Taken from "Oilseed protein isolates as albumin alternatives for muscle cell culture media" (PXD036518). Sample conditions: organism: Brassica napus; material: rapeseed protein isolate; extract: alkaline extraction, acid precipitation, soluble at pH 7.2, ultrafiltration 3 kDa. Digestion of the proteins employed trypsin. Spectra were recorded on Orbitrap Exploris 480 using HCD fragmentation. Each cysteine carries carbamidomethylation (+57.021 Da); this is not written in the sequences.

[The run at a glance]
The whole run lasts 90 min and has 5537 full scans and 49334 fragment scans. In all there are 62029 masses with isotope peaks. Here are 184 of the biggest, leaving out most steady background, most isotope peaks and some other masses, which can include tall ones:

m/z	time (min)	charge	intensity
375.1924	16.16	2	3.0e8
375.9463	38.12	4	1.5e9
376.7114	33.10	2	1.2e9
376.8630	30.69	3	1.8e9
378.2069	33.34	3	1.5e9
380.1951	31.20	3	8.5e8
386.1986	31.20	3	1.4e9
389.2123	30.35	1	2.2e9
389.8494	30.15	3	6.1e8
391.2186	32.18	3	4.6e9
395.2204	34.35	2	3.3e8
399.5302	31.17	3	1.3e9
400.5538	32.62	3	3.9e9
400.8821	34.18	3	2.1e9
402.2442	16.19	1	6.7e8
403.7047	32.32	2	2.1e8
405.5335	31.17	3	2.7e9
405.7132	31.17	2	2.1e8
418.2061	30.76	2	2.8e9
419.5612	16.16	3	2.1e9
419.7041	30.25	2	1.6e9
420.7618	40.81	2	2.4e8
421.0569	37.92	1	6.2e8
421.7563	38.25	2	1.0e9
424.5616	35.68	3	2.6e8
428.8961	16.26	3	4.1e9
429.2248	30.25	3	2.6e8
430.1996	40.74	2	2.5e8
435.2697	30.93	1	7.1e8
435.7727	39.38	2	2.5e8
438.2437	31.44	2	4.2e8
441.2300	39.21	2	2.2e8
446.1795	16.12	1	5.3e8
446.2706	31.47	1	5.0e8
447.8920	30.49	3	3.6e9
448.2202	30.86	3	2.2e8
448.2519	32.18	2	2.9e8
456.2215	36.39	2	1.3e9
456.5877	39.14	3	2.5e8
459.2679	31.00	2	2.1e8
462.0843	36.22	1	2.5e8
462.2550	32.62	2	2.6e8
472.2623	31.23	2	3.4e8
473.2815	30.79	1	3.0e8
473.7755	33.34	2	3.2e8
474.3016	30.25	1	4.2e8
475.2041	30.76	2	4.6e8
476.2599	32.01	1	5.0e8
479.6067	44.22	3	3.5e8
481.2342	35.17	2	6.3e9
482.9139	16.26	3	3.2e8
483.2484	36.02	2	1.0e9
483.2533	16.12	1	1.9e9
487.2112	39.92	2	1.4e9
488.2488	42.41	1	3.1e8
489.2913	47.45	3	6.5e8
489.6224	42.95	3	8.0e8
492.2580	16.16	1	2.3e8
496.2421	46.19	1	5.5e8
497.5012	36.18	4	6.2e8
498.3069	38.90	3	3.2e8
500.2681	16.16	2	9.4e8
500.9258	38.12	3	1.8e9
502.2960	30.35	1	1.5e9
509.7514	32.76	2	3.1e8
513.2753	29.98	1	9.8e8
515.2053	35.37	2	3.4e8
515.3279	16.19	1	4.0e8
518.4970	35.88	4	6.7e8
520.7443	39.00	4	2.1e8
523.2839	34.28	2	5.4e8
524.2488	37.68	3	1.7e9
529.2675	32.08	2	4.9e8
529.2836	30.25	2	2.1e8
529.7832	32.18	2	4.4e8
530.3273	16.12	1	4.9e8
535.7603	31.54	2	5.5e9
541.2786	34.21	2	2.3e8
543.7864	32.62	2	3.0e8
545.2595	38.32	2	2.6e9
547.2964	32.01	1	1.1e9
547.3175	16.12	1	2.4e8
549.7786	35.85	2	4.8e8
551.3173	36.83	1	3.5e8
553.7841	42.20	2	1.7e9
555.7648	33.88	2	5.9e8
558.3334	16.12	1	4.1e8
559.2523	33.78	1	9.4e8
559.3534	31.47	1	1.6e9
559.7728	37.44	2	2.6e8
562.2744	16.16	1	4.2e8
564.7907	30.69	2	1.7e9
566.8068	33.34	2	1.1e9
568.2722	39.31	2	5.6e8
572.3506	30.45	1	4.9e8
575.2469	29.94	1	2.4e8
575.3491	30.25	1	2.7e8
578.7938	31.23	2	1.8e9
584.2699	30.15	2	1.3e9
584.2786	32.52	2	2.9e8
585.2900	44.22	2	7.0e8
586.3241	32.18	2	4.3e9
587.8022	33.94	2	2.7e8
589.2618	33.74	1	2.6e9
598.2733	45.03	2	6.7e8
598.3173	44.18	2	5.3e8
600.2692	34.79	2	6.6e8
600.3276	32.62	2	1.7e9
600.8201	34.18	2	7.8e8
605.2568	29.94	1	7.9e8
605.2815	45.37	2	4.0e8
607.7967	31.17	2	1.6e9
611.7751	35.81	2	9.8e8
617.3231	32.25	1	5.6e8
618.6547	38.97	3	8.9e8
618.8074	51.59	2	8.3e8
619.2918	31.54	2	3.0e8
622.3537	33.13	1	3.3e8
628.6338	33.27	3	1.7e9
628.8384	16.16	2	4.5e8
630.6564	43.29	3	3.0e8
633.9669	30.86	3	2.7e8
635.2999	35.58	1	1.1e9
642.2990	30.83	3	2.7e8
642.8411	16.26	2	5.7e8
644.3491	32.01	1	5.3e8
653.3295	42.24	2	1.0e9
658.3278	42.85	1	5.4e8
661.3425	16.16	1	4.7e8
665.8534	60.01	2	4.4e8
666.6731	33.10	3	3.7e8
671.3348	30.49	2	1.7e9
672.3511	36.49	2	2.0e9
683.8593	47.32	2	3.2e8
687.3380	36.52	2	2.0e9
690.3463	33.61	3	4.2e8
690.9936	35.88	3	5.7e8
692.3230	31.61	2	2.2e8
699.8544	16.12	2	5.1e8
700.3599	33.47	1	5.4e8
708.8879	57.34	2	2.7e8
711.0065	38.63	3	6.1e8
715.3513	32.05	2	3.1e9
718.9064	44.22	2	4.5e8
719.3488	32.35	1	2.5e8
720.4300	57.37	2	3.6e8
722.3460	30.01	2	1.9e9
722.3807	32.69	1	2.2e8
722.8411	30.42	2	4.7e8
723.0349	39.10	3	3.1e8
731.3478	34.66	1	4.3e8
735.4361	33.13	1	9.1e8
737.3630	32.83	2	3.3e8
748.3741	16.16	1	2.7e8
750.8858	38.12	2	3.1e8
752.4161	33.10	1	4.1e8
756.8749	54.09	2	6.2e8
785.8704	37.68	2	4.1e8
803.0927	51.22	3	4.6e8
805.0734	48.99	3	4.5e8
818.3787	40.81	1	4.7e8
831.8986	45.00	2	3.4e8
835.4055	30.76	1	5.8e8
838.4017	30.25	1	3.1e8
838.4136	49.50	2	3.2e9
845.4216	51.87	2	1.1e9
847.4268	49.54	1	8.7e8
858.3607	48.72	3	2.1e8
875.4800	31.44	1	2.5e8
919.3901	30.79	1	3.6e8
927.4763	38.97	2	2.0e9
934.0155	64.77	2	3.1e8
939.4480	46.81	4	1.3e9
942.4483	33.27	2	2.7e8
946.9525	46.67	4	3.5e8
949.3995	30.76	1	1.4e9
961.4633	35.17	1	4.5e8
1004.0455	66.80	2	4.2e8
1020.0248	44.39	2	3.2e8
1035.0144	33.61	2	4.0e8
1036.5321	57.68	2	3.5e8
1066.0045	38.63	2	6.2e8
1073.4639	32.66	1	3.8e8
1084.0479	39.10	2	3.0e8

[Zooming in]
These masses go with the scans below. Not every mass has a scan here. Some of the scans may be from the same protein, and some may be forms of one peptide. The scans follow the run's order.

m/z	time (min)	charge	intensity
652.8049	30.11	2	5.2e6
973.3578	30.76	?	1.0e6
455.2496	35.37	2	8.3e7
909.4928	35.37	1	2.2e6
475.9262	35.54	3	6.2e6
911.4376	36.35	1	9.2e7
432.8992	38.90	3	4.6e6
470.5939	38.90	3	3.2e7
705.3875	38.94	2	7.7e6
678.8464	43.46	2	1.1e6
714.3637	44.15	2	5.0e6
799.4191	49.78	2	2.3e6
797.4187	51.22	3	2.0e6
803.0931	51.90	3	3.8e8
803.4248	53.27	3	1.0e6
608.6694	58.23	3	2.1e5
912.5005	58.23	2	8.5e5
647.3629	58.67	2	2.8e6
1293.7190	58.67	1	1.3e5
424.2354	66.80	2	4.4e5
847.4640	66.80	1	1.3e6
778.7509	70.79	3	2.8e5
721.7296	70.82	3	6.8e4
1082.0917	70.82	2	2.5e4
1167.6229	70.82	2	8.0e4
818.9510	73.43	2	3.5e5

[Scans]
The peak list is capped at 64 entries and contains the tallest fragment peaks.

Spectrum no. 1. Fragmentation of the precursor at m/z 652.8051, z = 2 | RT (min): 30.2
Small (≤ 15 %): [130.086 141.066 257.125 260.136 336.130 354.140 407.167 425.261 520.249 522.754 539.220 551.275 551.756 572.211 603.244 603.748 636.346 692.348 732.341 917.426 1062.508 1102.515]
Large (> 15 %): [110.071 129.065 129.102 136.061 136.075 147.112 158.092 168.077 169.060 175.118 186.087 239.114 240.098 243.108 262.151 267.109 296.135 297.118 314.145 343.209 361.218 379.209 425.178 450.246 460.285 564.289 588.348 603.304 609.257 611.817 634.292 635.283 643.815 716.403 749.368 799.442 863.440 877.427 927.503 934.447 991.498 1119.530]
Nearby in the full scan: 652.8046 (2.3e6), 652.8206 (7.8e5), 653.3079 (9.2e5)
Identified fragments: y1+ at 175.118, y3+ at 379.209, y5+ at 564.289, y6+ at 692.348, y7+ at 749.368, y8+ at 877.427, y9+ at 934.447, y10+ at 1062.508, y11+ at 1119.530, b2+ at 186.087, b3+ at 243.108, y7-NH3+ at 732.341, y9-NH3+ at 917.426, y11-NH3++ at 551.756, b2-H2O+ at 168.077, b2-NH3+ at 169.060, b4-NH3+ at 354.140, b6-NH3+ at 539.220, a2+ at 158.092, int. QGQ at 314.145
Proposed sequence: GQGQGQGQGQGFR
Certainty: 99%
Source protein: Cruciferin CRU4 (CRU4, P33522)

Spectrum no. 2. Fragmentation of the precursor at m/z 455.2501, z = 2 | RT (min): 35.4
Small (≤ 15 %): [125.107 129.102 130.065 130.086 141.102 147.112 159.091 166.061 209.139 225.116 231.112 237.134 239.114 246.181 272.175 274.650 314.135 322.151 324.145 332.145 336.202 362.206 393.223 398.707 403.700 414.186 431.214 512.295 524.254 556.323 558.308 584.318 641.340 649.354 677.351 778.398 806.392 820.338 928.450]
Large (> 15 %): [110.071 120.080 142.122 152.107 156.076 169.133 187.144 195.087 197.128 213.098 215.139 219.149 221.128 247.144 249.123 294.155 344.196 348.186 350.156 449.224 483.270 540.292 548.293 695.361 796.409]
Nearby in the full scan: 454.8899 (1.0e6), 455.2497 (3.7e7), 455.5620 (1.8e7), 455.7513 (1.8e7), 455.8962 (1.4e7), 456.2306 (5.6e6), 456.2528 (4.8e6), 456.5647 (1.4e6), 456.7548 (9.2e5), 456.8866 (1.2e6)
Identified fragments: y1+ at 156.076, y2+ at 213.098, y3+ at 350.156, y4+ at 449.224, y4++ at 225.116, y5+ at 548.293, y5++ at 274.650, y6+ at 695.361, y6++ at 348.186, y7+ at 796.409, y7++ at 398.707, b2+ at 215.139, b3+ at 362.206, y2-H2O+ at 195.087, y3-H2O+ at 332.145, y4-H2O+ at 431.214, y7-H2O+ at 778.398, b2-H2O+ at 197.128, b3-H2O+ at 344.196, a2+ at 187.144, int. VH-CO at 209.139, int. FV-CO at 219.149, int. TF-CO at 221.128, int. TF-H2O at 231.112, int. VH at 237.134, int. FV at 247.144, int. TF at 249.123, int. VHG at 294.155, int. VVH at 336.202, int. VVHG at 393.223, int. FVVH at 483.270, Imm-H at 110.071, Imm-F at 120.080
Proposed sequence: LTFVVHGH
Certainty: 99%
Source protein: Cruciferin CRU4 (CRU4, P33522)

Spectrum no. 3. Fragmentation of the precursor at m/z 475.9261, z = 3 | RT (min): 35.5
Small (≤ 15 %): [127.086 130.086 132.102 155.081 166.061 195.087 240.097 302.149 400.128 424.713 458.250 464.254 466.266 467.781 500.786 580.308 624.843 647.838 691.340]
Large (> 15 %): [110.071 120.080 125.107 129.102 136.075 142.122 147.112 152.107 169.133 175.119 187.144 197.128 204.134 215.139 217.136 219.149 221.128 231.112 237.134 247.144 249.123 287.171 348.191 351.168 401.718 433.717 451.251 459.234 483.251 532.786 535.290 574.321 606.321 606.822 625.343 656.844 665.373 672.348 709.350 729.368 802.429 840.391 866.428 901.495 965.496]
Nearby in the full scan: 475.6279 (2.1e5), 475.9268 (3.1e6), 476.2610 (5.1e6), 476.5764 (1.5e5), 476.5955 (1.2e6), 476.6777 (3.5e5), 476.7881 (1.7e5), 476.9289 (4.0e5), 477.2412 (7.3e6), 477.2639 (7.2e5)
Compared with scan 2, this peptide measures about 516.27 Da heavier. Shared peaks include that scan's b2+. Shifted by that mass, divided by the ion's charge: scan 2's y1+ to 672.348 (y6+ here), y2+ to 729.368 (y7+ here), y3+ to 866.428 (y8+ here), y4+ to 965.496 (y9+ here), y4++ to 483.251 (y9++ here).
Identified fragments: y1+ at 147.112, y2+ at 204.134, y3+ at 351.168, y4+ at 464.254, y5+ at 535.290, y6+ at 672.348, y7+ at 729.368, y8+ at 866.428, y8++ at 433.717, y9+ at 965.496, y9++ at 483.251, y10++ at 532.786, y11++ at 606.321, y12++ at 656.844, b2+ at 215.139, y1-H2O+ at 129.102, y1-NH3+ at 130.086, y3-CH4SO+ at 287.171, y7-CH4SO+ at 665.373, y8-CH4SO+ at 802.429, y8-CH4SO++ at 401.718, y9-CH4SO+ at 901.495, y9-CH4SO++ at 451.251, y10-CH4SO++ at 500.786, y11-CH4SO++ at 574.321, y12-CH4SO++ at 624.843, y12-H2O++ at 647.838, b2-H2O+ at 197.128, a2+ at 187.144, int. HG at 195.087, int. FV-CO at 219.149, int. TF-CO at 221.128, int. TF-H2O at 231.112, int. VH at 237.134, int. FV at 247.144, int. TF at 249.123, int. TFV at 348.191, Imm-H at 110.071, Imm-F at 120.080, y11++ isotope at 606.822, y12-CH4SO++ isotope at 625.343
Proposed sequence: LTFVVHGHALM[+15.9949]GK
Certainty: 99%
Source protein: Cruciferin CRU4 (CRU4, P33522)

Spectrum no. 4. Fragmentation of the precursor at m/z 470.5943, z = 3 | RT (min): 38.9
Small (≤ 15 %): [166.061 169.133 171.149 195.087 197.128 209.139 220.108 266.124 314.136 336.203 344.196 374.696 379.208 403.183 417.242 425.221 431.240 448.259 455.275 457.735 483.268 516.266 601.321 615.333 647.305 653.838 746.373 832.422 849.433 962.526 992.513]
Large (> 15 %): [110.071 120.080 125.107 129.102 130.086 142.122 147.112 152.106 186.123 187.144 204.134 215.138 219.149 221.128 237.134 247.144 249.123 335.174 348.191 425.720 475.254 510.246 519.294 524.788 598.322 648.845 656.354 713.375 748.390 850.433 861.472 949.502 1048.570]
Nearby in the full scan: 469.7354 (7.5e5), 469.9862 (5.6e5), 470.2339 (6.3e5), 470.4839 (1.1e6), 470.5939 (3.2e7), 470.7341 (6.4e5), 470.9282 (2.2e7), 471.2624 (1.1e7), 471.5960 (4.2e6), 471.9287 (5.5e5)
Compared with scan 3, the neutral mass is about 16.00 Da lighter. Recurring here: that scan's b2+, y1+ and y2+. Shifted by that mass: scan 3's y3+ to 335.174, y4+ to 448.259, y5+ to 519.294, y6+ to 656.354, y7+ to 713.375.
Identified fragments: y1+ at 147.112, y2+ at 204.134, y3+ at 335.174, y4+ at 448.259, y5+ at 519.294, y6+ at 656.354, y7+ at 713.375, y8+ at 850.433, y8++ at 425.720, y9+ at 949.502, y9++ at 475.254, y10+ at 1048.570, y10++ at 524.788, y11++ at 598.322, y12++ at 648.845, b2+ at 215.138, b9+ at 962.526, y1-H2O+ at 129.102, y1-NH3+ at 130.086, y2-H2O+ at 186.123, b2-H2O+ at 197.128, b3-H2O+ at 344.196, a2+ at 187.144, int. HG at 195.087, int. VH-CO at 209.139, int. FV-CO at 219.149, int. TF-CO at 221.128, int. VH at 237.134, int. FV at 247.144, int. TF at 249.123, int. GHA at 266.124, int. VVH at 336.203, int. TFV at 348.191, int. GHAL at 379.208, int. HGHA at 403.183, int. FVVH at 483.268, Imm-H at 110.071, Imm-F at 120.080
Proposed sequence: LTFVVHGHALMGK
Certainty: 99%
Source protein: Cruciferin CRU4 (CRU4, P33522)

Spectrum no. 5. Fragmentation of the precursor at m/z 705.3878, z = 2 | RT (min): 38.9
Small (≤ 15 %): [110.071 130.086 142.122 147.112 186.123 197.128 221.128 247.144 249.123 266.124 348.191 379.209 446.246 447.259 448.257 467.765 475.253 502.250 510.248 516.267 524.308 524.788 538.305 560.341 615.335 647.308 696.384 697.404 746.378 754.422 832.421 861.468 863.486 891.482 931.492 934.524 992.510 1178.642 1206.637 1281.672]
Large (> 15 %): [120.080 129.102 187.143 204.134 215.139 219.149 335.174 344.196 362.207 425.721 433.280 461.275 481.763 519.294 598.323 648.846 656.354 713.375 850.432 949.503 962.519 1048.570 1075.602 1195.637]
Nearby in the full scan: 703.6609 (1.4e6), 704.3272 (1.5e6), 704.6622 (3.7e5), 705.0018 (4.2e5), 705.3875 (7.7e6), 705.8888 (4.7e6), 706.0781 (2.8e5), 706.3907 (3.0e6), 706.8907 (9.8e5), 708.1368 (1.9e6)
The same neutral mass as scan 4, in a different charge state and at about the same time. Recurring here: scan 4's y8+, y8++, y9+, y9++, y10+, y10++, y11++ and y12++.
Identified fragments: y1+ at 147.112, y2+ at 204.134, y3+ at 335.174, y4+ at 448.257, y5+ at 519.294, y6+ at 656.354, y7+ at 713.375, y8+ at 850.432, y8++ at 425.721, y9+ at 949.503, y9++ at 475.253, y10+ at 1048.570, y10++ at 524.788, y11+ at 1195.637, y11++ at 598.323, y12++ at 648.846, b2+ at 215.139, b3+ at 362.207, b4+ at 461.275, b5+ at 560.341, b6+ at 697.404, b7+ at 754.422, b8+ at 891.482, b8++ at 446.246, b9+ at 962.519, b9++ at 481.763, b10+ at 1075.602, b10++ at 538.305, b11+ at 1206.637, y1-H2O+ at 129.102, y1-NH3+ at 130.086, y2-H2O+ at 186.123, b2-H2O+ at 197.128, b3-H2O+ at 344.196, a2+ at 187.143, a4+ at 433.280, a8+ at 863.486, a9+ at 934.524, a11+ at 1178.642, prec-H2O++ at 696.384, int. FV-CO at 219.149, int. TF-CO at 221.128, int. FV at 247.144, int. TF at 249.123, int. GHA at 266.124, int. TFV at 348.191, int. GHAL at 379.209, int. TFVV at 447.259, Imm-H at 110.071, Imm-F at 120.080
Proposed sequence: LTFVVHGHALMGK
Certainty: 99%
Source protein: Cruciferin CRU4 (CRU4, P33522)

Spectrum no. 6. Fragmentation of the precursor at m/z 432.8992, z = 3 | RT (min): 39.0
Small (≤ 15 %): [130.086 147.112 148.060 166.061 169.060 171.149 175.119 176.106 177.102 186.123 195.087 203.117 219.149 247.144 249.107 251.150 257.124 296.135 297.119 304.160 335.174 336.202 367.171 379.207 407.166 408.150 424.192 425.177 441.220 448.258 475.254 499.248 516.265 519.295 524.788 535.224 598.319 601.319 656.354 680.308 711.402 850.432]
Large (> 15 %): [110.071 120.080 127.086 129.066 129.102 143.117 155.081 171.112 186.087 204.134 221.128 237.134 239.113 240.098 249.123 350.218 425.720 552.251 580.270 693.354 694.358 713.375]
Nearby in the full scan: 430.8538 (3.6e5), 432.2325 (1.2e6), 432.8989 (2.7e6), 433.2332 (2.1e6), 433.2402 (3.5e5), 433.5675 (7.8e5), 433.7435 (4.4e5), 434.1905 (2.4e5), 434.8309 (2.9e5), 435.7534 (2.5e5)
Compared with scan 5, the neutral mass is about 113.09 Da lighter. The peaks in common include scan 5's y5+, y6+, y7+, y8+, y8++, y9++, y10++ and y11++. Moved by the same mass: that scan's b3+ to 249.123 (b2+ here).
Identified fragments: y1+ at 147.112, y2+ at 204.134, y3+ at 335.174, y4+ at 448.258, y5+ at 519.295, y6+ at 656.354, y7+ at 713.375, y8+ at 850.432, y8++ at 425.720, y9++ at 475.254, y10++ at 524.788, y11++ at 598.319, b2+ at 249.123, y1-H2O+ at 129.102, y1-NH3+ at 130.086, y2-H2O+ at 186.123, a2+ at 221.128, int. HG at 195.087, int. FV-CO at 219.149, int. VH at 237.134, int. FV at 247.144, int. VVH at 336.202, int. GHAL at 379.207, Imm-H at 110.071, Imm-F at 120.080
Proposed sequence: TFVVHGHALMGK
Certainty: 99%
Source protein: Cruciferin CRU4 (CRU4, P33522)

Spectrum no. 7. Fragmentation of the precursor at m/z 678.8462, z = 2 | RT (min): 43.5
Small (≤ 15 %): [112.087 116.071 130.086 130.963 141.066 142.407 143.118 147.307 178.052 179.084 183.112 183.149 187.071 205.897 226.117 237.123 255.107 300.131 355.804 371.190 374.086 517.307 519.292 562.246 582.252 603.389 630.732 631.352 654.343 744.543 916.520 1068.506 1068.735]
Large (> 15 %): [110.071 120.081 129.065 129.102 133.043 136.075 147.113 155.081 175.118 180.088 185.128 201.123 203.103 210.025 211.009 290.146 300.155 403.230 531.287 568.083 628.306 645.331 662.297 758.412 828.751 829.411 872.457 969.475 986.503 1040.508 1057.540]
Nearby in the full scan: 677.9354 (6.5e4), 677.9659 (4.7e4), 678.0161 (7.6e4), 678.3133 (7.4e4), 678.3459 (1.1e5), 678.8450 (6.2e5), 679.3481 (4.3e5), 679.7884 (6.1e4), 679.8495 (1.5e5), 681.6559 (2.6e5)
Identified fragments: y1+ at 175.118, y2+ at 290.146, y3+ at 403.230, y4+ at 531.287, y5+ at 645.331, y6+ at 758.412, y7+ at 872.457, y8+ at 986.503, y9+ at 1057.540, b2+ at 187.071, b3+ at 300.155, b4+ at 371.190, y5-NH3+ at 628.306, y8-NH3+ at 969.475, y9-NH3+ at 1040.508, b6-NH3+ at 582.252, int. ANN at 300.131, Imm-R-NH3 at 112.087
Proposed sequence: ADIANNLNQLDR
Certainty: 99%
Source protein: Cruciferin CRU4 (CRU4, P33522)

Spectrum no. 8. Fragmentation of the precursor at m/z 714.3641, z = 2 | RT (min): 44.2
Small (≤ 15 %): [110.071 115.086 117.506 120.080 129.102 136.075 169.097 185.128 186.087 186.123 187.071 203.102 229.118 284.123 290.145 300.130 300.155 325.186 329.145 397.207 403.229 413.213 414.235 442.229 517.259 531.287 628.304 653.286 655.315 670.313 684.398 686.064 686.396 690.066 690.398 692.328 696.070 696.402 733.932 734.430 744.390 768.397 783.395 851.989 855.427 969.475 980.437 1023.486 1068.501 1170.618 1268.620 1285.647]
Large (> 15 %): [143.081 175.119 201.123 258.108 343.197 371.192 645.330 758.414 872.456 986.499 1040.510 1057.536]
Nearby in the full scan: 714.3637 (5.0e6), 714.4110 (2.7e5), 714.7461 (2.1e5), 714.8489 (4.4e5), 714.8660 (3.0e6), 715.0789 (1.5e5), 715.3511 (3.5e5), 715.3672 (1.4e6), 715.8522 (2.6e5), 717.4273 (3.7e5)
Compared with scan 7, this peptide measures about 71.04 Da heavier. Recurring here: that scan's y2+, y3+, y4+, y5+, y6+, y7+, y8+ and y9+. Moved by the same mass: that scan's b2+ to 258.108 (b3+ here), b3+ to 371.192 (b4+ here), b4+ to 442.229 (b5+ here).
Identified fragments: y1+ at 175.119, y2+ at 290.145, y3+ at 403.229, y4+ at 531.287, y5+ at 645.330, y6+ at 758.414, y7+ at 872.456, y8+ at 986.499, y9+ at 1057.536, y10+ at 1170.618, y11+ at 1285.647, b2+ at 143.081, b3+ at 258.108, b4+ at 371.192, b5+ at 442.229, b7+ at 670.313, b8+ at 783.395, y5-NH3+ at 628.304, y7-NH3+ at 855.427, y8-NH3+ at 969.475, y9-NH3+ at 1040.510, y11-NH3+ at 1268.620, b7-NH3+ at 653.286, a2+ at 115.086, a4+ at 343.197, a5+ at 414.235, int. IA at 185.128, int. AN at 186.087, int. AD at 187.071, int. DI-CO at 201.123, int. DI at 229.118, int. ANN at 300.130, int. ADI at 300.155, int. IANN at 413.213
Proposed sequence: AADIANNLNQLDR
Certainty: 99%
Source protein: Cruciferin CRU4 (CRU4, P33522)

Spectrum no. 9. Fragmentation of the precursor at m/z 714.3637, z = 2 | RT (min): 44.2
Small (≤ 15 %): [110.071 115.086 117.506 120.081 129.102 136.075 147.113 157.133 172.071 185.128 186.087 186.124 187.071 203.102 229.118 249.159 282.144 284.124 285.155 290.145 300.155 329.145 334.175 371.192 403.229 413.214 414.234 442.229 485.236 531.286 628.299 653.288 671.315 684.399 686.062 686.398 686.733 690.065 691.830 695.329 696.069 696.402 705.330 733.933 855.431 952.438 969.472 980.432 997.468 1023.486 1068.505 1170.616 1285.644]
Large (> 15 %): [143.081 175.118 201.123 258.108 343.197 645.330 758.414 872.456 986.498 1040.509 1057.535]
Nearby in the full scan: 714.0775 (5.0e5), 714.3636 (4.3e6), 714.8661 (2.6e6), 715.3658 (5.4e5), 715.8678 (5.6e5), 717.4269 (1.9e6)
The same precursor as scan 8 and at about the same time. The peaks in common include that scan's y4+, y5+, y6+, y7+, y8+, y9+, y10+ and y11+.
Identified fragments: y1+ at 175.118, y2+ at 290.145, y3+ at 403.229, y4+ at 531.286, y5+ at 645.330, y6+ at 758.414, y7+ at 872.456, y8+ at 986.498, y9+ at 1057.535, y10+ at 1170.616, y11+ at 1285.644, b2+ at 143.081, b3+ at 258.108, b4+ at 371.192, b5+ at 442.229, y5-NH3+ at 628.299, y7-NH3+ at 855.431, y8-NH3+ at 969.472, y8-NH3++ at 485.236, y9-NH3+ at 1040.509, b7-NH3+ at 653.288, a2+ at 115.086, a4+ at 343.197, a5+ at 414.234, int. IA-CO at 157.133, int. IA at 185.128, int. AN at 186.087, int. AD at 187.071, int. DI-CO at 201.123, int. DI at 229.118, int. ADI at 300.155, int. IANN at 413.214
Proposed sequence: AADIANNLNQLDR
Certainty: 99%
Source protein: Cruciferin CRU4 (CRU4, P33522)

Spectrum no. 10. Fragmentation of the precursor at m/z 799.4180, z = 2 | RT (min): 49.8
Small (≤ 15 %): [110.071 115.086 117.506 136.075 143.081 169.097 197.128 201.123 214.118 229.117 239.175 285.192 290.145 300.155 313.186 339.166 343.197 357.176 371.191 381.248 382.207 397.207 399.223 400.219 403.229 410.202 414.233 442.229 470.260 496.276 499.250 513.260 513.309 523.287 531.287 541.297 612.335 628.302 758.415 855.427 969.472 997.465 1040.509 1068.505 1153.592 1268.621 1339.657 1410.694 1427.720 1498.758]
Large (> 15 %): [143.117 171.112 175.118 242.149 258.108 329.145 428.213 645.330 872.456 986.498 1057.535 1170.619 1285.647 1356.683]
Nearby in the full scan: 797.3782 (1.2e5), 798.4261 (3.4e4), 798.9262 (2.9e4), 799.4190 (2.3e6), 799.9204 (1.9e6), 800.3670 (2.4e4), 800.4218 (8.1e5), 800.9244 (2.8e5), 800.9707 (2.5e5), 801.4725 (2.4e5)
Compared with scan 8, the neutral mass is about 170.11 Da heavier. The peaks in common include that scan's y4+, y5+, y6+, y7+, y8+, y9+, y10+ and y11+. Moved by the same mass: scan 8's b2+ to 313.186 (b4+ here), b3+ to 428.213 (b5+ here), b4+ to 541.297 (b6+ here), b5+ to 612.335 (b7+ here).
Identified fragments: y1+ at 175.118, y2+ at 290.145, y3+ at 403.229, y4+ at 531.287, y5+ at 645.330, y6+ at 758.415, y7+ at 872.456, y8+ at 986.498, y9+ at 1057.535, y10+ at 1170.619, y11+ at 1285.647, y12+ at 1356.683, y13+ at 1427.720, y14+ at 1498.758, b2+ at 171.112, b3+ at 242.149, b4+ at 313.186, b5+ at 428.213, b6+ at 541.297, b7+ at 612.335, y5-NH3+ at 628.302, y7-NH3+ at 855.427, y8-NH3+ at 969.472, y9-NH3+ at 1040.509, y10-NH3+ at 1153.592, y11-NH3+ at 1268.621, y12-NH3+ at 1339.657, y13-NH3+ at 1410.694, b5-H2O+ at 410.202, b6-H2O+ at 523.287, a2+ at 143.117, a4+ at 285.192, a5+ at 400.219, int. AA-CO at 115.086, int. AA at 143.081, int. DI-CO at 201.123, int. AAA at 214.118, int. DI at 229.117, int. AAD at 258.108, int. ADI at 300.155, int. AAAD at 329.145, int. QLD at 357.176, int. AADI at 371.191
Proposed sequence: VAAADIANNLNQLDR
Certainty: 99%
Source protein: Cruciferin CRU4 (CRU4, P33522)

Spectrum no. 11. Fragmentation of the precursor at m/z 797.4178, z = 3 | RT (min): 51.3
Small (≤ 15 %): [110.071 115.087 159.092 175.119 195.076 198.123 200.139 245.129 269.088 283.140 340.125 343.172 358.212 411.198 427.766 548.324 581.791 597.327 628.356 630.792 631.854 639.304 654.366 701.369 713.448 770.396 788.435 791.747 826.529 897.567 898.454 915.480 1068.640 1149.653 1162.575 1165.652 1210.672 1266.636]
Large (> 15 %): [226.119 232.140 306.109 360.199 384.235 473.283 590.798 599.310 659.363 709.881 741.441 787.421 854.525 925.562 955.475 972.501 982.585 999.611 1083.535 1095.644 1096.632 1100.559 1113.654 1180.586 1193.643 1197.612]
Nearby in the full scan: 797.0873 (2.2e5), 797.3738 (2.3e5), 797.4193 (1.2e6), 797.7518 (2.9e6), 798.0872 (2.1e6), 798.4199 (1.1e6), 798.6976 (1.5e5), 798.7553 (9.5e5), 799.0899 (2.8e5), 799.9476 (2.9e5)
Identified fragments: y1+ at 175.119, y2+ at 232.140, y3+ at 360.199, y4+ at 473.283, y5+ at 659.363, y6+ at 787.421, y7+ at 915.480, y8+ at 972.501, y9+ at 1100.559, y10+ at 1197.612, y10++ at 599.310, b3+ at 384.235, b5+ at 628.356, b6+ at 741.441, b7+ at 854.525, b7++ at 427.766, b8+ at 925.562, b9+ at 982.585, b10+ at 1096.632, b11+ at 1193.643, b11++ at 597.327, b13++ at 709.881, y3-NH3+ at 343.172, y6-NH3+ at 770.396, y7-NH3+ at 898.454, y9-NH3+ at 1083.535, y10-NH3+ at 1180.586, y10-NH3++ at 590.798, y11-NH3++ at 639.304, b13-NH3++ at 701.369, a2+ at 200.139, a6+ at 713.448, a7+ at 826.529, a8+ at 897.567, a11+ at 1165.652, prec-NH3+++ at 791.747, int. N[-17.0265]P at 195.076, int. PQ-CO at 198.123, int. PQ at 226.119, int. PF at 245.129, int. GNN[-17.0265] at 269.088, int. PQG at 283.140, int. AGNN[-17.0265] at 340.125, int. PFL at 358.212, int. PQGQ at 411.198, Imm-W at 159.092
Proposed sequence: NLRPFLLAGNN[-17.0265]PQGQQWLQGR
Certainty: 35%
Close rivals: NLRPFLIAGNN[-17.0265]PQGQQWLQGR 35%; something unlisted 30%
Mass alone cannot separate the I and L versions.
Source protein: Cruciferin CRU4 (CRU4, P33522), if the peptide is right

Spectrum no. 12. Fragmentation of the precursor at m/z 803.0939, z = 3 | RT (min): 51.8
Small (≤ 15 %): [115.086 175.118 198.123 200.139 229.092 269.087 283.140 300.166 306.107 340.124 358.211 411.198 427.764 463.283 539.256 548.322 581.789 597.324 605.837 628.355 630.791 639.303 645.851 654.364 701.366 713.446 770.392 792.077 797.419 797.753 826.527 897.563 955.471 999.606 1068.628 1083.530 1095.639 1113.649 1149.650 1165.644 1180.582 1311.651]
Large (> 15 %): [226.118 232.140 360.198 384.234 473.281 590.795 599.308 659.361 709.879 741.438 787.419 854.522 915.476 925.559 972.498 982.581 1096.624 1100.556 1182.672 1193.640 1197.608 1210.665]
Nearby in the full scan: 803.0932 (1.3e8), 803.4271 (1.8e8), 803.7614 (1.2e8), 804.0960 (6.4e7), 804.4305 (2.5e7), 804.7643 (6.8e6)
Identified fragments: y1+ at 175.118, y2+ at 232.140, y3+ at 360.198, y4+ at 473.281, y5+ at 659.361, y6+ at 787.419, y7+ at 915.476, y8+ at 972.498, y9+ at 1100.556, y10+ at 1197.608, y10++ at 599.308, y11+ at 1311.651, b3+ at 384.234, b5+ at 628.355, b6+ at 741.438, b7+ at 854.522, b7++ at 427.764, b8+ at 925.559, b8++ at 463.283, b9+ at 982.581, b10+ at 1096.624, b11+ at 1210.665, b11++ at 605.837, b12++ at 654.364, y6-NH3+ at 770.392, y8-NH3+ at 955.471, y9-NH3+ at 1083.530, y10-NH3+ at 1180.582, y10-NH3++ at 590.795, b11-NH3+ at 1193.640, b11-NH3++ at 597.324, b12-NH3++ at 645.851, b13-NH3++ at 709.879, a2+ at 200.139, a6+ at 713.446, a7+ at 826.527, a8+ at 897.563, a10+ at 1068.628, a11+ at 1182.672, prec-NH3+++ at 797.419, int. PQ-CO at 198.123, int. PQ at 226.118, int. NN at 229.092, int. PQG at 283.140, int. PFL at 358.211, int. PQGQ at 411.198, int. PQGQQ at 539.256, prec-NH3+++ isotope at 797.753
Proposed sequence: NLRPFLLAGNNPQGQQWLQGR
Certainty: 50%
Close rivals: NLRPFLIAGNNPQGQQWLQGR 50%
Mass alone cannot separate the I and L versions.
Source protein: Cruciferin CRU4 (CRU4, P33522)

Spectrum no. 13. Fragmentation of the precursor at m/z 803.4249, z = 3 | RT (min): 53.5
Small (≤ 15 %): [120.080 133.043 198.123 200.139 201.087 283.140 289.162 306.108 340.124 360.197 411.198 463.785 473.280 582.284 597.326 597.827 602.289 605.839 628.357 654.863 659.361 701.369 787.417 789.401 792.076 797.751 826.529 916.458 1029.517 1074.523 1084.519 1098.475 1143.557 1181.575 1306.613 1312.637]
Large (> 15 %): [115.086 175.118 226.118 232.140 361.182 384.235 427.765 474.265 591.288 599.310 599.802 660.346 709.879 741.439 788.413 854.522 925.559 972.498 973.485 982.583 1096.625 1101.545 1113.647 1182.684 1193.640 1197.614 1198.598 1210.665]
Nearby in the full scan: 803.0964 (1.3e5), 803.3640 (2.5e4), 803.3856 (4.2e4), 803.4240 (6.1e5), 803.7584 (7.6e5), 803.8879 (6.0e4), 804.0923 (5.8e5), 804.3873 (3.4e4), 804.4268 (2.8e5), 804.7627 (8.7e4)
Identified fragments: y1+ at 175.118, y2+ at 232.140, y3+ at 361.182, y4+ at 474.265, y5+ at 660.346, y6+ at 788.413, y7+ at 916.458, y8+ at 973.485, y9+ at 1101.545, y10+ at 1198.598, y10++ at 599.802, y11+ at 1312.637, b3+ at 384.235, b5+ at 628.357, b6+ at 741.439, b7+ at 854.522, b7++ at 427.765, b8+ at 925.559, b9+ at 982.583, b10+ at 1096.625, b11+ at 1210.665, b11++ at 605.839, y9-NH3+ at 1084.519, y10-NH3+ at 1181.575, y10-NH3++ at 591.288, b11-NH3+ at 1193.640, b11-NH3++ at 597.326, b13-NH3++ at 709.879, a2+ at 200.139, a7+ at 826.529, prec-NH3+++ at 797.751, int. PQ-CO at 198.123, int. PQ at 226.118, int. PQG at 283.140, int. PQGQ at 411.198, Imm-F at 120.080, b11-NH3++ isotope at 597.827
Proposed sequence: NLRPFLLAGNNPQGQQWLQ[+0.9840]GR
Certainty: 40%
Close rivals: NLRPFLIAGNNPQGQQWLQ[+0.9840]GR 40%; NLRPFLLAGNNPQGQQ[+0.9840]WLQGR 5%; NLRPFLLAGNNPQGQ[+0.9840]QWLQGR 5%
Source protein: Cruciferin CRU4 (CRU4, P33522)

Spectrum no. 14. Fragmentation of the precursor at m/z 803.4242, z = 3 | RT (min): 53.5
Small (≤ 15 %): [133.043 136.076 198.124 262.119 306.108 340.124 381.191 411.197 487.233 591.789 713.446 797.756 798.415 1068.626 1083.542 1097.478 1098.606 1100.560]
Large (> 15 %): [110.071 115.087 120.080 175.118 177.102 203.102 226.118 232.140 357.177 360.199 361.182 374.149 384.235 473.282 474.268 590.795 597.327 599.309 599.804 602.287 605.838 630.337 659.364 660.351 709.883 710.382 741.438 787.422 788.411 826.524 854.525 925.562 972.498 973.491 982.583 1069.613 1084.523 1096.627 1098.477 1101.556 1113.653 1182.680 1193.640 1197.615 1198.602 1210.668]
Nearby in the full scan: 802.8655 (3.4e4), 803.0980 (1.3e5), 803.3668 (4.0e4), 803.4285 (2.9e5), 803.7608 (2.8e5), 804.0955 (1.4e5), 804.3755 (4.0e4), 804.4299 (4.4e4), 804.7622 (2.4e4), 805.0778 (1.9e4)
Identified fragments: y1+ at 175.118, y2+ at 232.140, y3+ at 360.199, y4+ at 473.282, y5+ at 659.364, y6+ at 787.422, y8+ at 972.498, y9+ at 1100.560, y10+ at 1197.615, y10++ at 599.309, b3+ at 384.235, b6+ at 741.438, b7+ at 854.525, b8+ at 925.562, b9+ at 982.583, b10+ at 1096.627, b11+ at 1210.668, b11++ at 605.838, y9-NH3+ at 1083.542, y10-NH3++ at 590.795, b11-NH3+ at 1193.640, b11-NH3++ at 597.327, b13-NH3++ at 709.883, a6+ at 713.446, a7+ at 826.524, a10+ at 1068.626, a11+ at 1182.680, int. PQ-CO at 198.124, int. PQ at 226.118, int. PQGQ at 411.197, Imm-F at 120.080, b13-NH3++ isotope at 710.382, y9+ isotope at 1101.556
Proposed sequence: NLRPFLLAGNNPQGQQWLQGR as its M+1 isotope
Certainty: 25%
Close rivals: NLRPFLLAGNNPQGQ[+0.9840]QWLQGR 20%; NLRPFLLAGNNPQGQQWLQ[+0.9840]GR 15%; NLRPFLIAGNNPQGQQWLQ[+0.9840]GR 15%; something unlisted 25%
Source protein: Cruciferin CRU4 (CRU4, P33522), if the peptide is right

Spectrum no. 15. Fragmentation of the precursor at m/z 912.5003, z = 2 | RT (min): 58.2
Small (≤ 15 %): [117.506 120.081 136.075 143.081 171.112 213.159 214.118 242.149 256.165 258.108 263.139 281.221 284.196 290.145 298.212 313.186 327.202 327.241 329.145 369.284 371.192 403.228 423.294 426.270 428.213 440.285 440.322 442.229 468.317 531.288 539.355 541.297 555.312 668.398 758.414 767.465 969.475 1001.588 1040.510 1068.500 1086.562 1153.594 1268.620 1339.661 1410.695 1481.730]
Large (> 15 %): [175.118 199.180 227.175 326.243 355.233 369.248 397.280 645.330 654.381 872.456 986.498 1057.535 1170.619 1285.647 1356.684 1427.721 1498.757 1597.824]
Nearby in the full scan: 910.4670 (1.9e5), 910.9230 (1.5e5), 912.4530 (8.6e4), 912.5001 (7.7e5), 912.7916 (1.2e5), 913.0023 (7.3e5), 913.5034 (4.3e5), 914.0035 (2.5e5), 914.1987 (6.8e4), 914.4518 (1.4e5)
Against scan 10, this peptide measures about 226.16 Da heavier. Recurring here: scan 10's y7+, y8+, y9+, y10+, y11+, y12+, y13+ and y14+. Moved by the same mass: that scan's b2+ to 397.280 (b4+ here), b3+ to 468.317 (b5+ here), b4+ to 539.355 (b6+ here), b5+ to 654.381 (b7+ here), b6+ to 767.465 (b8+ here).
Identified fragments: y1+ at 175.118, y2+ at 290.145, y3+ at 403.228, y4+ at 531.288, y5+ at 645.330, y6+ at 758.414, y7+ at 872.456, y8+ at 986.498, y9+ at 1057.535, y10+ at 1170.619, y11+ at 1285.647, y12+ at 1356.684, y13+ at 1427.721, y14+ at 1498.757, y15+ at 1597.824, b2+ at 227.175, b3+ at 326.243, b4+ at 397.280, b5+ at 468.317, b6+ at 539.355, b7+ at 654.381, b8+ at 767.465, y8-NH3+ at 969.475, y9-NH3+ at 1040.510, y10-NH3+ at 1153.594, y11-NH3+ at 1268.620, y12-NH3+ at 1339.661, y13-NH3+ at 1410.695, y14-NH3+ at 1481.730, a2+ at 199.180, a4+ at 369.284, a5+ at 440.322, int. AA at 143.081, int. VA at 171.112, int. LV at 213.159, int. AAA at 214.118, int. QL at 242.149, int. AAD at 258.108, int. LVA at 284.196, int. VAAA at 313.186, int. AAAD at 329.145, int. LVAA at 355.233, int. AADI at 371.192
Proposed sequence: ILVAAADIANNLNQLDR
Certainty: 99%
Source protein: Cruciferin CRU4 (CRU4, P33522)

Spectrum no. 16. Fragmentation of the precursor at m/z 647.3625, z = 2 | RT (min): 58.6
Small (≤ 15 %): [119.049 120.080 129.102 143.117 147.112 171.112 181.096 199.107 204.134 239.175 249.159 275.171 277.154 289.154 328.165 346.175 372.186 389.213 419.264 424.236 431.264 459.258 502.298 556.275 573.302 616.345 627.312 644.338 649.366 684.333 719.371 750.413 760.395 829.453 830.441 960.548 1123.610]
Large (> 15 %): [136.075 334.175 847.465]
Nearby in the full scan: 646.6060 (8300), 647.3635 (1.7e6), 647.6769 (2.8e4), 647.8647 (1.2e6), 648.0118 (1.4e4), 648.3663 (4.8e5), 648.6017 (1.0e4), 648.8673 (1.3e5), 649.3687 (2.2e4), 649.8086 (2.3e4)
Identified fragments: y1+ at 147.112, y2+ at 204.134, y3+ at 275.171, y4+ at 389.213, y5+ at 502.298, y6+ at 649.366, y7+ at 750.413, y8+ at 847.465, y8++ at 424.236, y9+ at 960.548, y10+ at 1123.610, b2+ at 171.112, b3+ at 334.175, y1-H2O+ at 129.102, y4-NH3+ at 372.186, y8-H2O+ at 829.453, y8-NH3+ at 830.441, a2+ at 143.117, int. PT-H2O at 181.096, int. PT at 199.107, int. LY-CO at 249.159, int. LY at 277.154, int. PTF-H2O at 328.165, int. PTF at 346.175, int. LPTF at 459.258, int. PTFLN at 573.302, int. PTFLNA at 644.338, Imm-F at 120.080, Imm-Y at 136.075
Proposed sequence: GLYLPTFLNAGK
Certainty: 99%
Source protein: Cruciferin CRU4 (CRU4, P33522)

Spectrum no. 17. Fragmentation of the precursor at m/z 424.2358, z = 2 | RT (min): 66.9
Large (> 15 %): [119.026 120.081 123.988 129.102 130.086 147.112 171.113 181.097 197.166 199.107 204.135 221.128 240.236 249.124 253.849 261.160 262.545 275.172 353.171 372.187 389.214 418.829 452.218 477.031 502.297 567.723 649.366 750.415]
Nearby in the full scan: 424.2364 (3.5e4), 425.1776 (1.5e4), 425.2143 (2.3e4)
Relative to scan 16, the neutral mass is about 446.25 Da lighter. Recurring here: scan 16's y1+, y2+, y3+, y4+, y5+, y6+ and y7+.
Identified fragments: y1+ at 147.112, y2+ at 204.135, y3+ at 275.172, y4+ at 389.214, y5+ at 502.297, y6+ at 649.366, y7+ at 750.415, b2+ at 199.107, y1-H2O+ at 129.102, y1-NH3+ at 130.086, y4-NH3+ at 372.187, b2-H2O+ at 181.097, a2+ at 171.113, int. TF-CO at 221.128, int. TF at 249.124, int. FL at 261.160, Imm-F at 120.081
Proposed sequence: PTFLNAGK
Certainty: 99%
Source protein: Cruciferin CRU4 (CRU4, P33522)

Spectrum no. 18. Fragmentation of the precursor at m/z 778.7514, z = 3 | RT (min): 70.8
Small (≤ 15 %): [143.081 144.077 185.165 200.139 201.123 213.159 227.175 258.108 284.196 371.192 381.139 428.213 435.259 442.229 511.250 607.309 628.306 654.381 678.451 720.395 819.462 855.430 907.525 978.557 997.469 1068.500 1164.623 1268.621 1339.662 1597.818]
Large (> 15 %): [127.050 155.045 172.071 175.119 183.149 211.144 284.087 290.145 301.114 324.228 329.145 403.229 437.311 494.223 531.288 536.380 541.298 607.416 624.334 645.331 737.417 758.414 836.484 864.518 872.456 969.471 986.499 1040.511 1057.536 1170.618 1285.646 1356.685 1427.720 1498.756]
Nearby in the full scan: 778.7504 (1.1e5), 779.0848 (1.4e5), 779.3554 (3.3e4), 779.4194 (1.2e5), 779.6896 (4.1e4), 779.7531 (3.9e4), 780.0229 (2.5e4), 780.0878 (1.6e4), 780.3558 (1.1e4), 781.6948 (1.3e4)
Against scan 15, this peptide measures about 510.25 Da heavier. Recurring here: that scan's y8+, y9+, y10+, y11+, y12+, y13+, y14+ and y15+. Shifted by that mass: scan 15's b2+ to 737.417 (b7+ here), b3+ to 836.484 (b8+ here), b4+ to 907.525 (b9+ here), b5+ to 978.557 (b10+ here), b7+ to 1164.623 (b12+ here).
Identified fragments: y1+ at 175.119, y2+ at 290.145, y3+ at 403.229, y4+ at 531.288, y5+ at 645.331, y6+ at 758.414, y7+ at 872.456, y8+ at 986.499, y9+ at 1057.536, y10+ at 1170.618, y11+ at 1285.646, y12+ at 1356.685, y13+ at 1427.720, y14+ at 1498.756, y15+ at 1597.818, b2+ at 172.071, b3+ at 301.114, b5+ at 511.250, b6+ at 624.334, b7+ at 737.417, b8+ at 836.484, b9+ at 907.525, b10+ at 978.557, b12+ at 1164.623, y5-NH3+ at 628.306, y7-NH3+ at 855.430, y8-NH3+ at 969.471, y9-NH3+ at 1040.511, y11-NH3+ at 1268.621, y12-NH3+ at 1339.662, b2-NH3+ at 155.045, b3-NH3+ at 284.087, b4-NH3+ at 381.139, b5-NH3+ at 494.223, b6-NH3+ at 607.309, b7-NH3+ at 720.395, b8-NH3+ at 819.462, a2+ at 144.077, int. AA at 143.081, int. PL-CO at 183.149, int. LV-CO at 185.165, int. PL at 211.144, int. LV at 213.159, int. LI at 227.175, int. AAD at 258.108, int. LVA at 284.196, int. PLI at 324.228, int. AAAD at 329.145, int. AADI at 371.192, int. PLIL at 437.311, int. PLILV at 536.380, int. PLILVA at 607.416
Proposed sequence: GNEPLILVAAADIANNLNQLDR
Certainty: 99%
Source protein: Cruciferin CRU4 (CRU4, P33522)

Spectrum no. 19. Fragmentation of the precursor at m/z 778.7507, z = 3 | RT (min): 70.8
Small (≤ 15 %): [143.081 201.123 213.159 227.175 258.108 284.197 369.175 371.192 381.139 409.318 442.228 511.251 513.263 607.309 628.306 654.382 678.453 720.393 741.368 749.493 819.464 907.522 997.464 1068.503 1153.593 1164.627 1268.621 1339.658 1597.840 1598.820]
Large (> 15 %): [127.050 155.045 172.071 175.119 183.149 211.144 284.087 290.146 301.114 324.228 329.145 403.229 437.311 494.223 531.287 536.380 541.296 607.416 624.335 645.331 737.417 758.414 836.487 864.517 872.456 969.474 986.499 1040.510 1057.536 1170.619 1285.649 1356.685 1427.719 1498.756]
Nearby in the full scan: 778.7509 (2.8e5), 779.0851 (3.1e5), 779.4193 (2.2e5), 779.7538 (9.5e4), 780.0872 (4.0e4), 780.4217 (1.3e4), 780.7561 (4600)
Same precursor as scan 18 and at about the same time. The peaks in common include scan 18's y8+, y9+, y10+, y11+, y12+, y13+, y14+ and y15+.
Identified fragments: y1+ at 175.119, y2+ at 290.146, y3+ at 403.229, y4+ at 531.287, y5+ at 645.331, y6+ at 758.414, y7+ at 872.456, y8+ at 986.499, y9+ at 1057.536, y10+ at 1170.619, y11+ at 1285.649, y12+ at 1356.685, y13+ at 1427.719, y14+ at 1498.756, y15+ at 1597.840, b2+ at 172.071, b3+ at 301.114, b5+ at 511.251, b6+ at 624.335, b7+ at 737.417, b8+ at 836.487, b9+ at 907.522, b12+ at 1164.627, y5-NH3+ at 628.306, y8-NH3+ at 969.474, y9-NH3+ at 1040.510, y10-NH3+ at 1153.593, y11-NH3+ at 1268.621, y12-NH3+ at 1339.658, y14-NH3++ at 741.368, b2-NH3+ at 155.045, b3-NH3+ at 284.087, b4-NH3+ at 381.139, b5-NH3+ at 494.223, b6-NH3+ at 607.309, b7-NH3+ at 720.393, b8-NH3+ at 819.464, int. AA at 143.081, int. PL-CO at 183.149, int. PL at 211.144, int. LV at 213.159, int. LI at 227.175, int. AAD at 258.108, int. LVA at 284.197, int. PLI at 324.228, int. AAAD at 329.145, int. AADI at 371.192, int. PLIL at 437.311, int. PLILV at 536.380, int. PLILVA at 607.416
Proposed sequence: GNEPLILVAAADIANNLNQLDR
Certainty: 99%
Source protein: Cruciferin CRU4 (CRU4, P33522)

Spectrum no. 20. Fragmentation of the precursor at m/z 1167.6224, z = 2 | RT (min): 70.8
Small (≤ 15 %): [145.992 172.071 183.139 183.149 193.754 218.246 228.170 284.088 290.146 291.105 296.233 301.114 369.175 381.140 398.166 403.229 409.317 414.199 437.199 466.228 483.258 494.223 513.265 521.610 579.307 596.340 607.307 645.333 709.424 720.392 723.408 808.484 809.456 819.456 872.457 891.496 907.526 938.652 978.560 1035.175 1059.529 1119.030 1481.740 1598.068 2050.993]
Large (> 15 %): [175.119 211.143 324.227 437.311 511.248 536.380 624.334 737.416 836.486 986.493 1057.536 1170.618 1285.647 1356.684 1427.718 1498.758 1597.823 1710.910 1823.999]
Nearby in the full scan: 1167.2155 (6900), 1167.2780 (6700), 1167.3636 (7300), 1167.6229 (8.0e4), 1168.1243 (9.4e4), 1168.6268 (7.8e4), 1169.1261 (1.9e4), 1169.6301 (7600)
The same neutral mass as scan 19, at another charge and at about the same time. The peaks in common include scan 19's y8+, y9+, y10+, y11+, y12+, y13+, y14+ and y15+.
Identified fragments: y1+ at 175.119, y2+ at 290.146, y3+ at 403.229, y5+ at 645.333, y7+ at 872.457, y8+ at 986.493, y9+ at 1057.536, y10+ at 1170.618, y11+ at 1285.647, y12+ at 1356.684, y13+ at 1427.718, y14+ at 1498.758, y15+ at 1597.823, y16+ at 1710.910, y17+ at 1823.999, b2+ at 172.071, b3+ at 301.114, b4+ at 398.166, b5+ at 511.248, b6+ at 624.334, b7+ at 737.416, b8+ at 836.486, b9+ at 907.526, b10+ at 978.560, y14-NH3+ at 1481.740, b3-NH3+ at 284.088, b4-NH3+ at 381.140, b5-NH3+ at 494.223, b6-NH3+ at 607.307, b7-NH3+ at 720.392, b8-NH3+ at 819.456, a5+ at 483.258, a6+ at 596.340, a7+ at 709.424, int. PL-CO at 183.149, int. PL at 211.143, int. PLI at 324.227, int. DIAN at 414.199, int. PLIL at 437.311, int. PLILV at 536.380
Proposed sequence: GNEPLILVAAADIANNLNQLDR
Certainty: 98%
Source protein: Cruciferin CRU4 (CRU4, P33522)

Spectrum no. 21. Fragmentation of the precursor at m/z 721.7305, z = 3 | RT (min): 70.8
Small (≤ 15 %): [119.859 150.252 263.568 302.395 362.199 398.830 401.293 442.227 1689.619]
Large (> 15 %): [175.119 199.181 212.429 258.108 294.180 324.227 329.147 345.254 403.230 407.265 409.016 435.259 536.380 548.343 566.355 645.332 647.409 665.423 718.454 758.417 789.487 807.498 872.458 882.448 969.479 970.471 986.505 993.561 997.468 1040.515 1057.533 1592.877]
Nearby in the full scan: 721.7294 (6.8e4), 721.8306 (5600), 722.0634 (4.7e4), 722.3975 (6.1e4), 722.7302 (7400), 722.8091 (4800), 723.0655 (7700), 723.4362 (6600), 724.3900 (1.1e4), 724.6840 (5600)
Against scan 20, the neutral mass is about 171.06 Da lighter. The two peak together, so the shorter may have broken off the longer in the ion source. Shared peaks include that scan's y1+, y3+, y5+, y7+, y8+ and y9+. Shifted by that mass: that scan's b7+ to 566.355 (b5+ here), b8+ to 665.423 (b6+ here), b10+ to 807.498 (b8+ here).
Identified fragments: y1+ at 175.119, y3+ at 403.230, y5+ at 645.332, y6+ at 758.417, y7+ at 872.458, y8+ at 986.505, y9+ at 1057.533, b5+ at 566.355, b6+ at 665.423, b8+ at 807.498, b10+ at 993.561, y8-NH3+ at 969.479, y9-NH3+ at 1040.515, b4-H2O+ at 435.259, b5-H2O+ at 548.343, b6-H2O+ at 647.409, b7-H2O+ at 718.454, b8-H2O+ at 789.487, int. AAD at 258.108, int. PLI at 324.227, int. AAAD at 329.147, int. PLILV at 536.380
Proposed sequence: EPLILVAAADIANNLNQLDR
Certainty: 99%
Source protein: Cruciferin CRU4 (CRU4, P33522)

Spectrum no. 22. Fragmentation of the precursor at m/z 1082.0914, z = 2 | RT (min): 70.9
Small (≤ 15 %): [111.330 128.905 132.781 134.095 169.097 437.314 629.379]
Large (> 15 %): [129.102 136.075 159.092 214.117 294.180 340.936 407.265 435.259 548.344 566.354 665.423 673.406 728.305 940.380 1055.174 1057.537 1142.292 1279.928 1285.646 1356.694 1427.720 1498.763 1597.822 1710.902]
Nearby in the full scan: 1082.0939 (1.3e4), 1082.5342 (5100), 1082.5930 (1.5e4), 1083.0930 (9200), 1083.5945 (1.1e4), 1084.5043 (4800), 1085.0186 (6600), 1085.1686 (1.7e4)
Same neutral mass as scan 21, in a different charge state and at about the same time. Shared peaks include scan 21's b5+, b6+ and y9+.
Identified fragments: y9+ at 1057.537, y11+ at 1285.646, y12+ at 1356.694, y13+ at 1427.720, y14+ at 1498.763, y15+ at 1597.822, y16+ at 1710.902, b5+ at 566.354, b6+ at 665.423, b4-H2O+ at 435.259, b5-H2O+ at 548.344, int. AAA at 214.117, int. PLIL at 437.314
Proposed sequence: EPLILVAAADIANNLNQLDR
Certainty: 90%
Source protein: Cruciferin CRU4 (CRU4, P33522)

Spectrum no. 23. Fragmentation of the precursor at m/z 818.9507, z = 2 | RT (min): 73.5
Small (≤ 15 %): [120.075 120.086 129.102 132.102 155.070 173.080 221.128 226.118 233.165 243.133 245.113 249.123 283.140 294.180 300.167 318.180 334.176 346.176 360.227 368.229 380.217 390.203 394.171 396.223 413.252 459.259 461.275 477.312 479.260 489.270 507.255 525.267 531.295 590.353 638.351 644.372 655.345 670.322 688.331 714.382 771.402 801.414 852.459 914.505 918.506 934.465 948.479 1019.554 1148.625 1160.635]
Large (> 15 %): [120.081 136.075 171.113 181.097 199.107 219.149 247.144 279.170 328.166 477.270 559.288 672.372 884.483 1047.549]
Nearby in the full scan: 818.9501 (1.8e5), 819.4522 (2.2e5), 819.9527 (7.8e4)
Identified fragments: y1+ at 132.102, y2+ at 279.170, y3+ at 380.217, y4+ at 477.270, y5+ at 590.353, y10+ at 1148.625, b2+ at 247.144, b3+ at 360.227, b4+ at 489.270, b6+ at 714.382, b7+ at 771.402, b8+ at 884.483, b9+ at 1047.549, b10+ at 1160.635, y4-H2O+ at 459.259, a2+ at 219.149, a4+ at 461.275, a9+ at 1019.554, int. GL at 171.113, int. PT-H2O at 181.097, int. PT at 199.107, int. TF-CO at 221.128, int. PQ at 226.118, int. IE at 243.133, int. TF at 249.123, int. PQG at 283.140, int. PTF-H2O at 328.166, int. GLY at 334.176, int. PTF at 346.176, int. PQGL at 396.223, int. PQGLY at 559.288, int. PQGLYL at 672.372, Imm-F at 120.081, Imm-Y at 136.075
Proposed sequence: FVIEPQGLYLPTFL
Certainty: 99%
Source protein: Cruciferin CRU4 (CRU4, P33522)

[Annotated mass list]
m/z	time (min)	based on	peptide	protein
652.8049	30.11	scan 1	GQGQGQGQGQGFR	CRU4
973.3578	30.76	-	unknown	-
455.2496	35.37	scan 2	LTFVVHGH	CRU4
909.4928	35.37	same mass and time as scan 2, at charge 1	LTFVVHGH	CRU4
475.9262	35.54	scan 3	LTFVVHGHALM[+15.9949]GK	CRU4
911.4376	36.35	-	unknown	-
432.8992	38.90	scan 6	TFVVHGHALMGK	CRU4
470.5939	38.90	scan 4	LTFVVHGHALMGK	CRU4
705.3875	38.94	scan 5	LTFVVHGHALMGK	CRU4
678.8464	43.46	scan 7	ADIANNLNQLDR	CRU4
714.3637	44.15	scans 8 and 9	AADIANNLNQLDR	CRU4
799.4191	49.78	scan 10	VAAADIANNLNQLDR	CRU4
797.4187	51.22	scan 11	NLRPFLLAGNN[-17.0265]PQGQQWLQGR (only a guess)	CRU4, if the peptide is right
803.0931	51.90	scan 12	NLRPFLLAGNNPQGQQWLQGR (I or L uncertain)	CRU4
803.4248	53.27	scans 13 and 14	NLRPFLLAGNNPQGQQWLQ[+0.9840]GR (site uncertain)	CRU4
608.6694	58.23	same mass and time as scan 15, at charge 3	ILVAAADIANNLNQLDR	CRU4
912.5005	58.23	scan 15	ILVAAADIANNLNQLDR	CRU4
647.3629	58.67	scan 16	GLYLPTFLNAGK	CRU4
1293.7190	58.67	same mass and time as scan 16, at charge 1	GLYLPTFLNAGK	CRU4
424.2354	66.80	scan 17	PTFLNAGK	CRU4
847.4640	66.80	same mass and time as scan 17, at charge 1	PTFLNAGK	CRU4
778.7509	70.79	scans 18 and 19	GNEPLILVAAADIANNLNQLDR	CRU4
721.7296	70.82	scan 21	EPLILVAAADIANNLNQLDR	CRU4
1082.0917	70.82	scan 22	EPLILVAAADIANNLNQLDR	CRU4
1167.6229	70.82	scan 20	GNEPLILVAAADIANNLNQLDR	CRU4
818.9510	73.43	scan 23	FVIEPQGLYLPTFL	CRU4

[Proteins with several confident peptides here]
- Scans 1, 2, 3, 4, 5, 6, 7, 8, 9, 10, 12, 13, 15, 16, 17, 18, 19, 20, 21, 22 and 23: 14 peptides of Cruciferin CRU4 (CRU4, P33522). These scans cover residues 70-100, 124-136 and 165-207 of its 465 residues. Scans 11 and 14 may belong here too.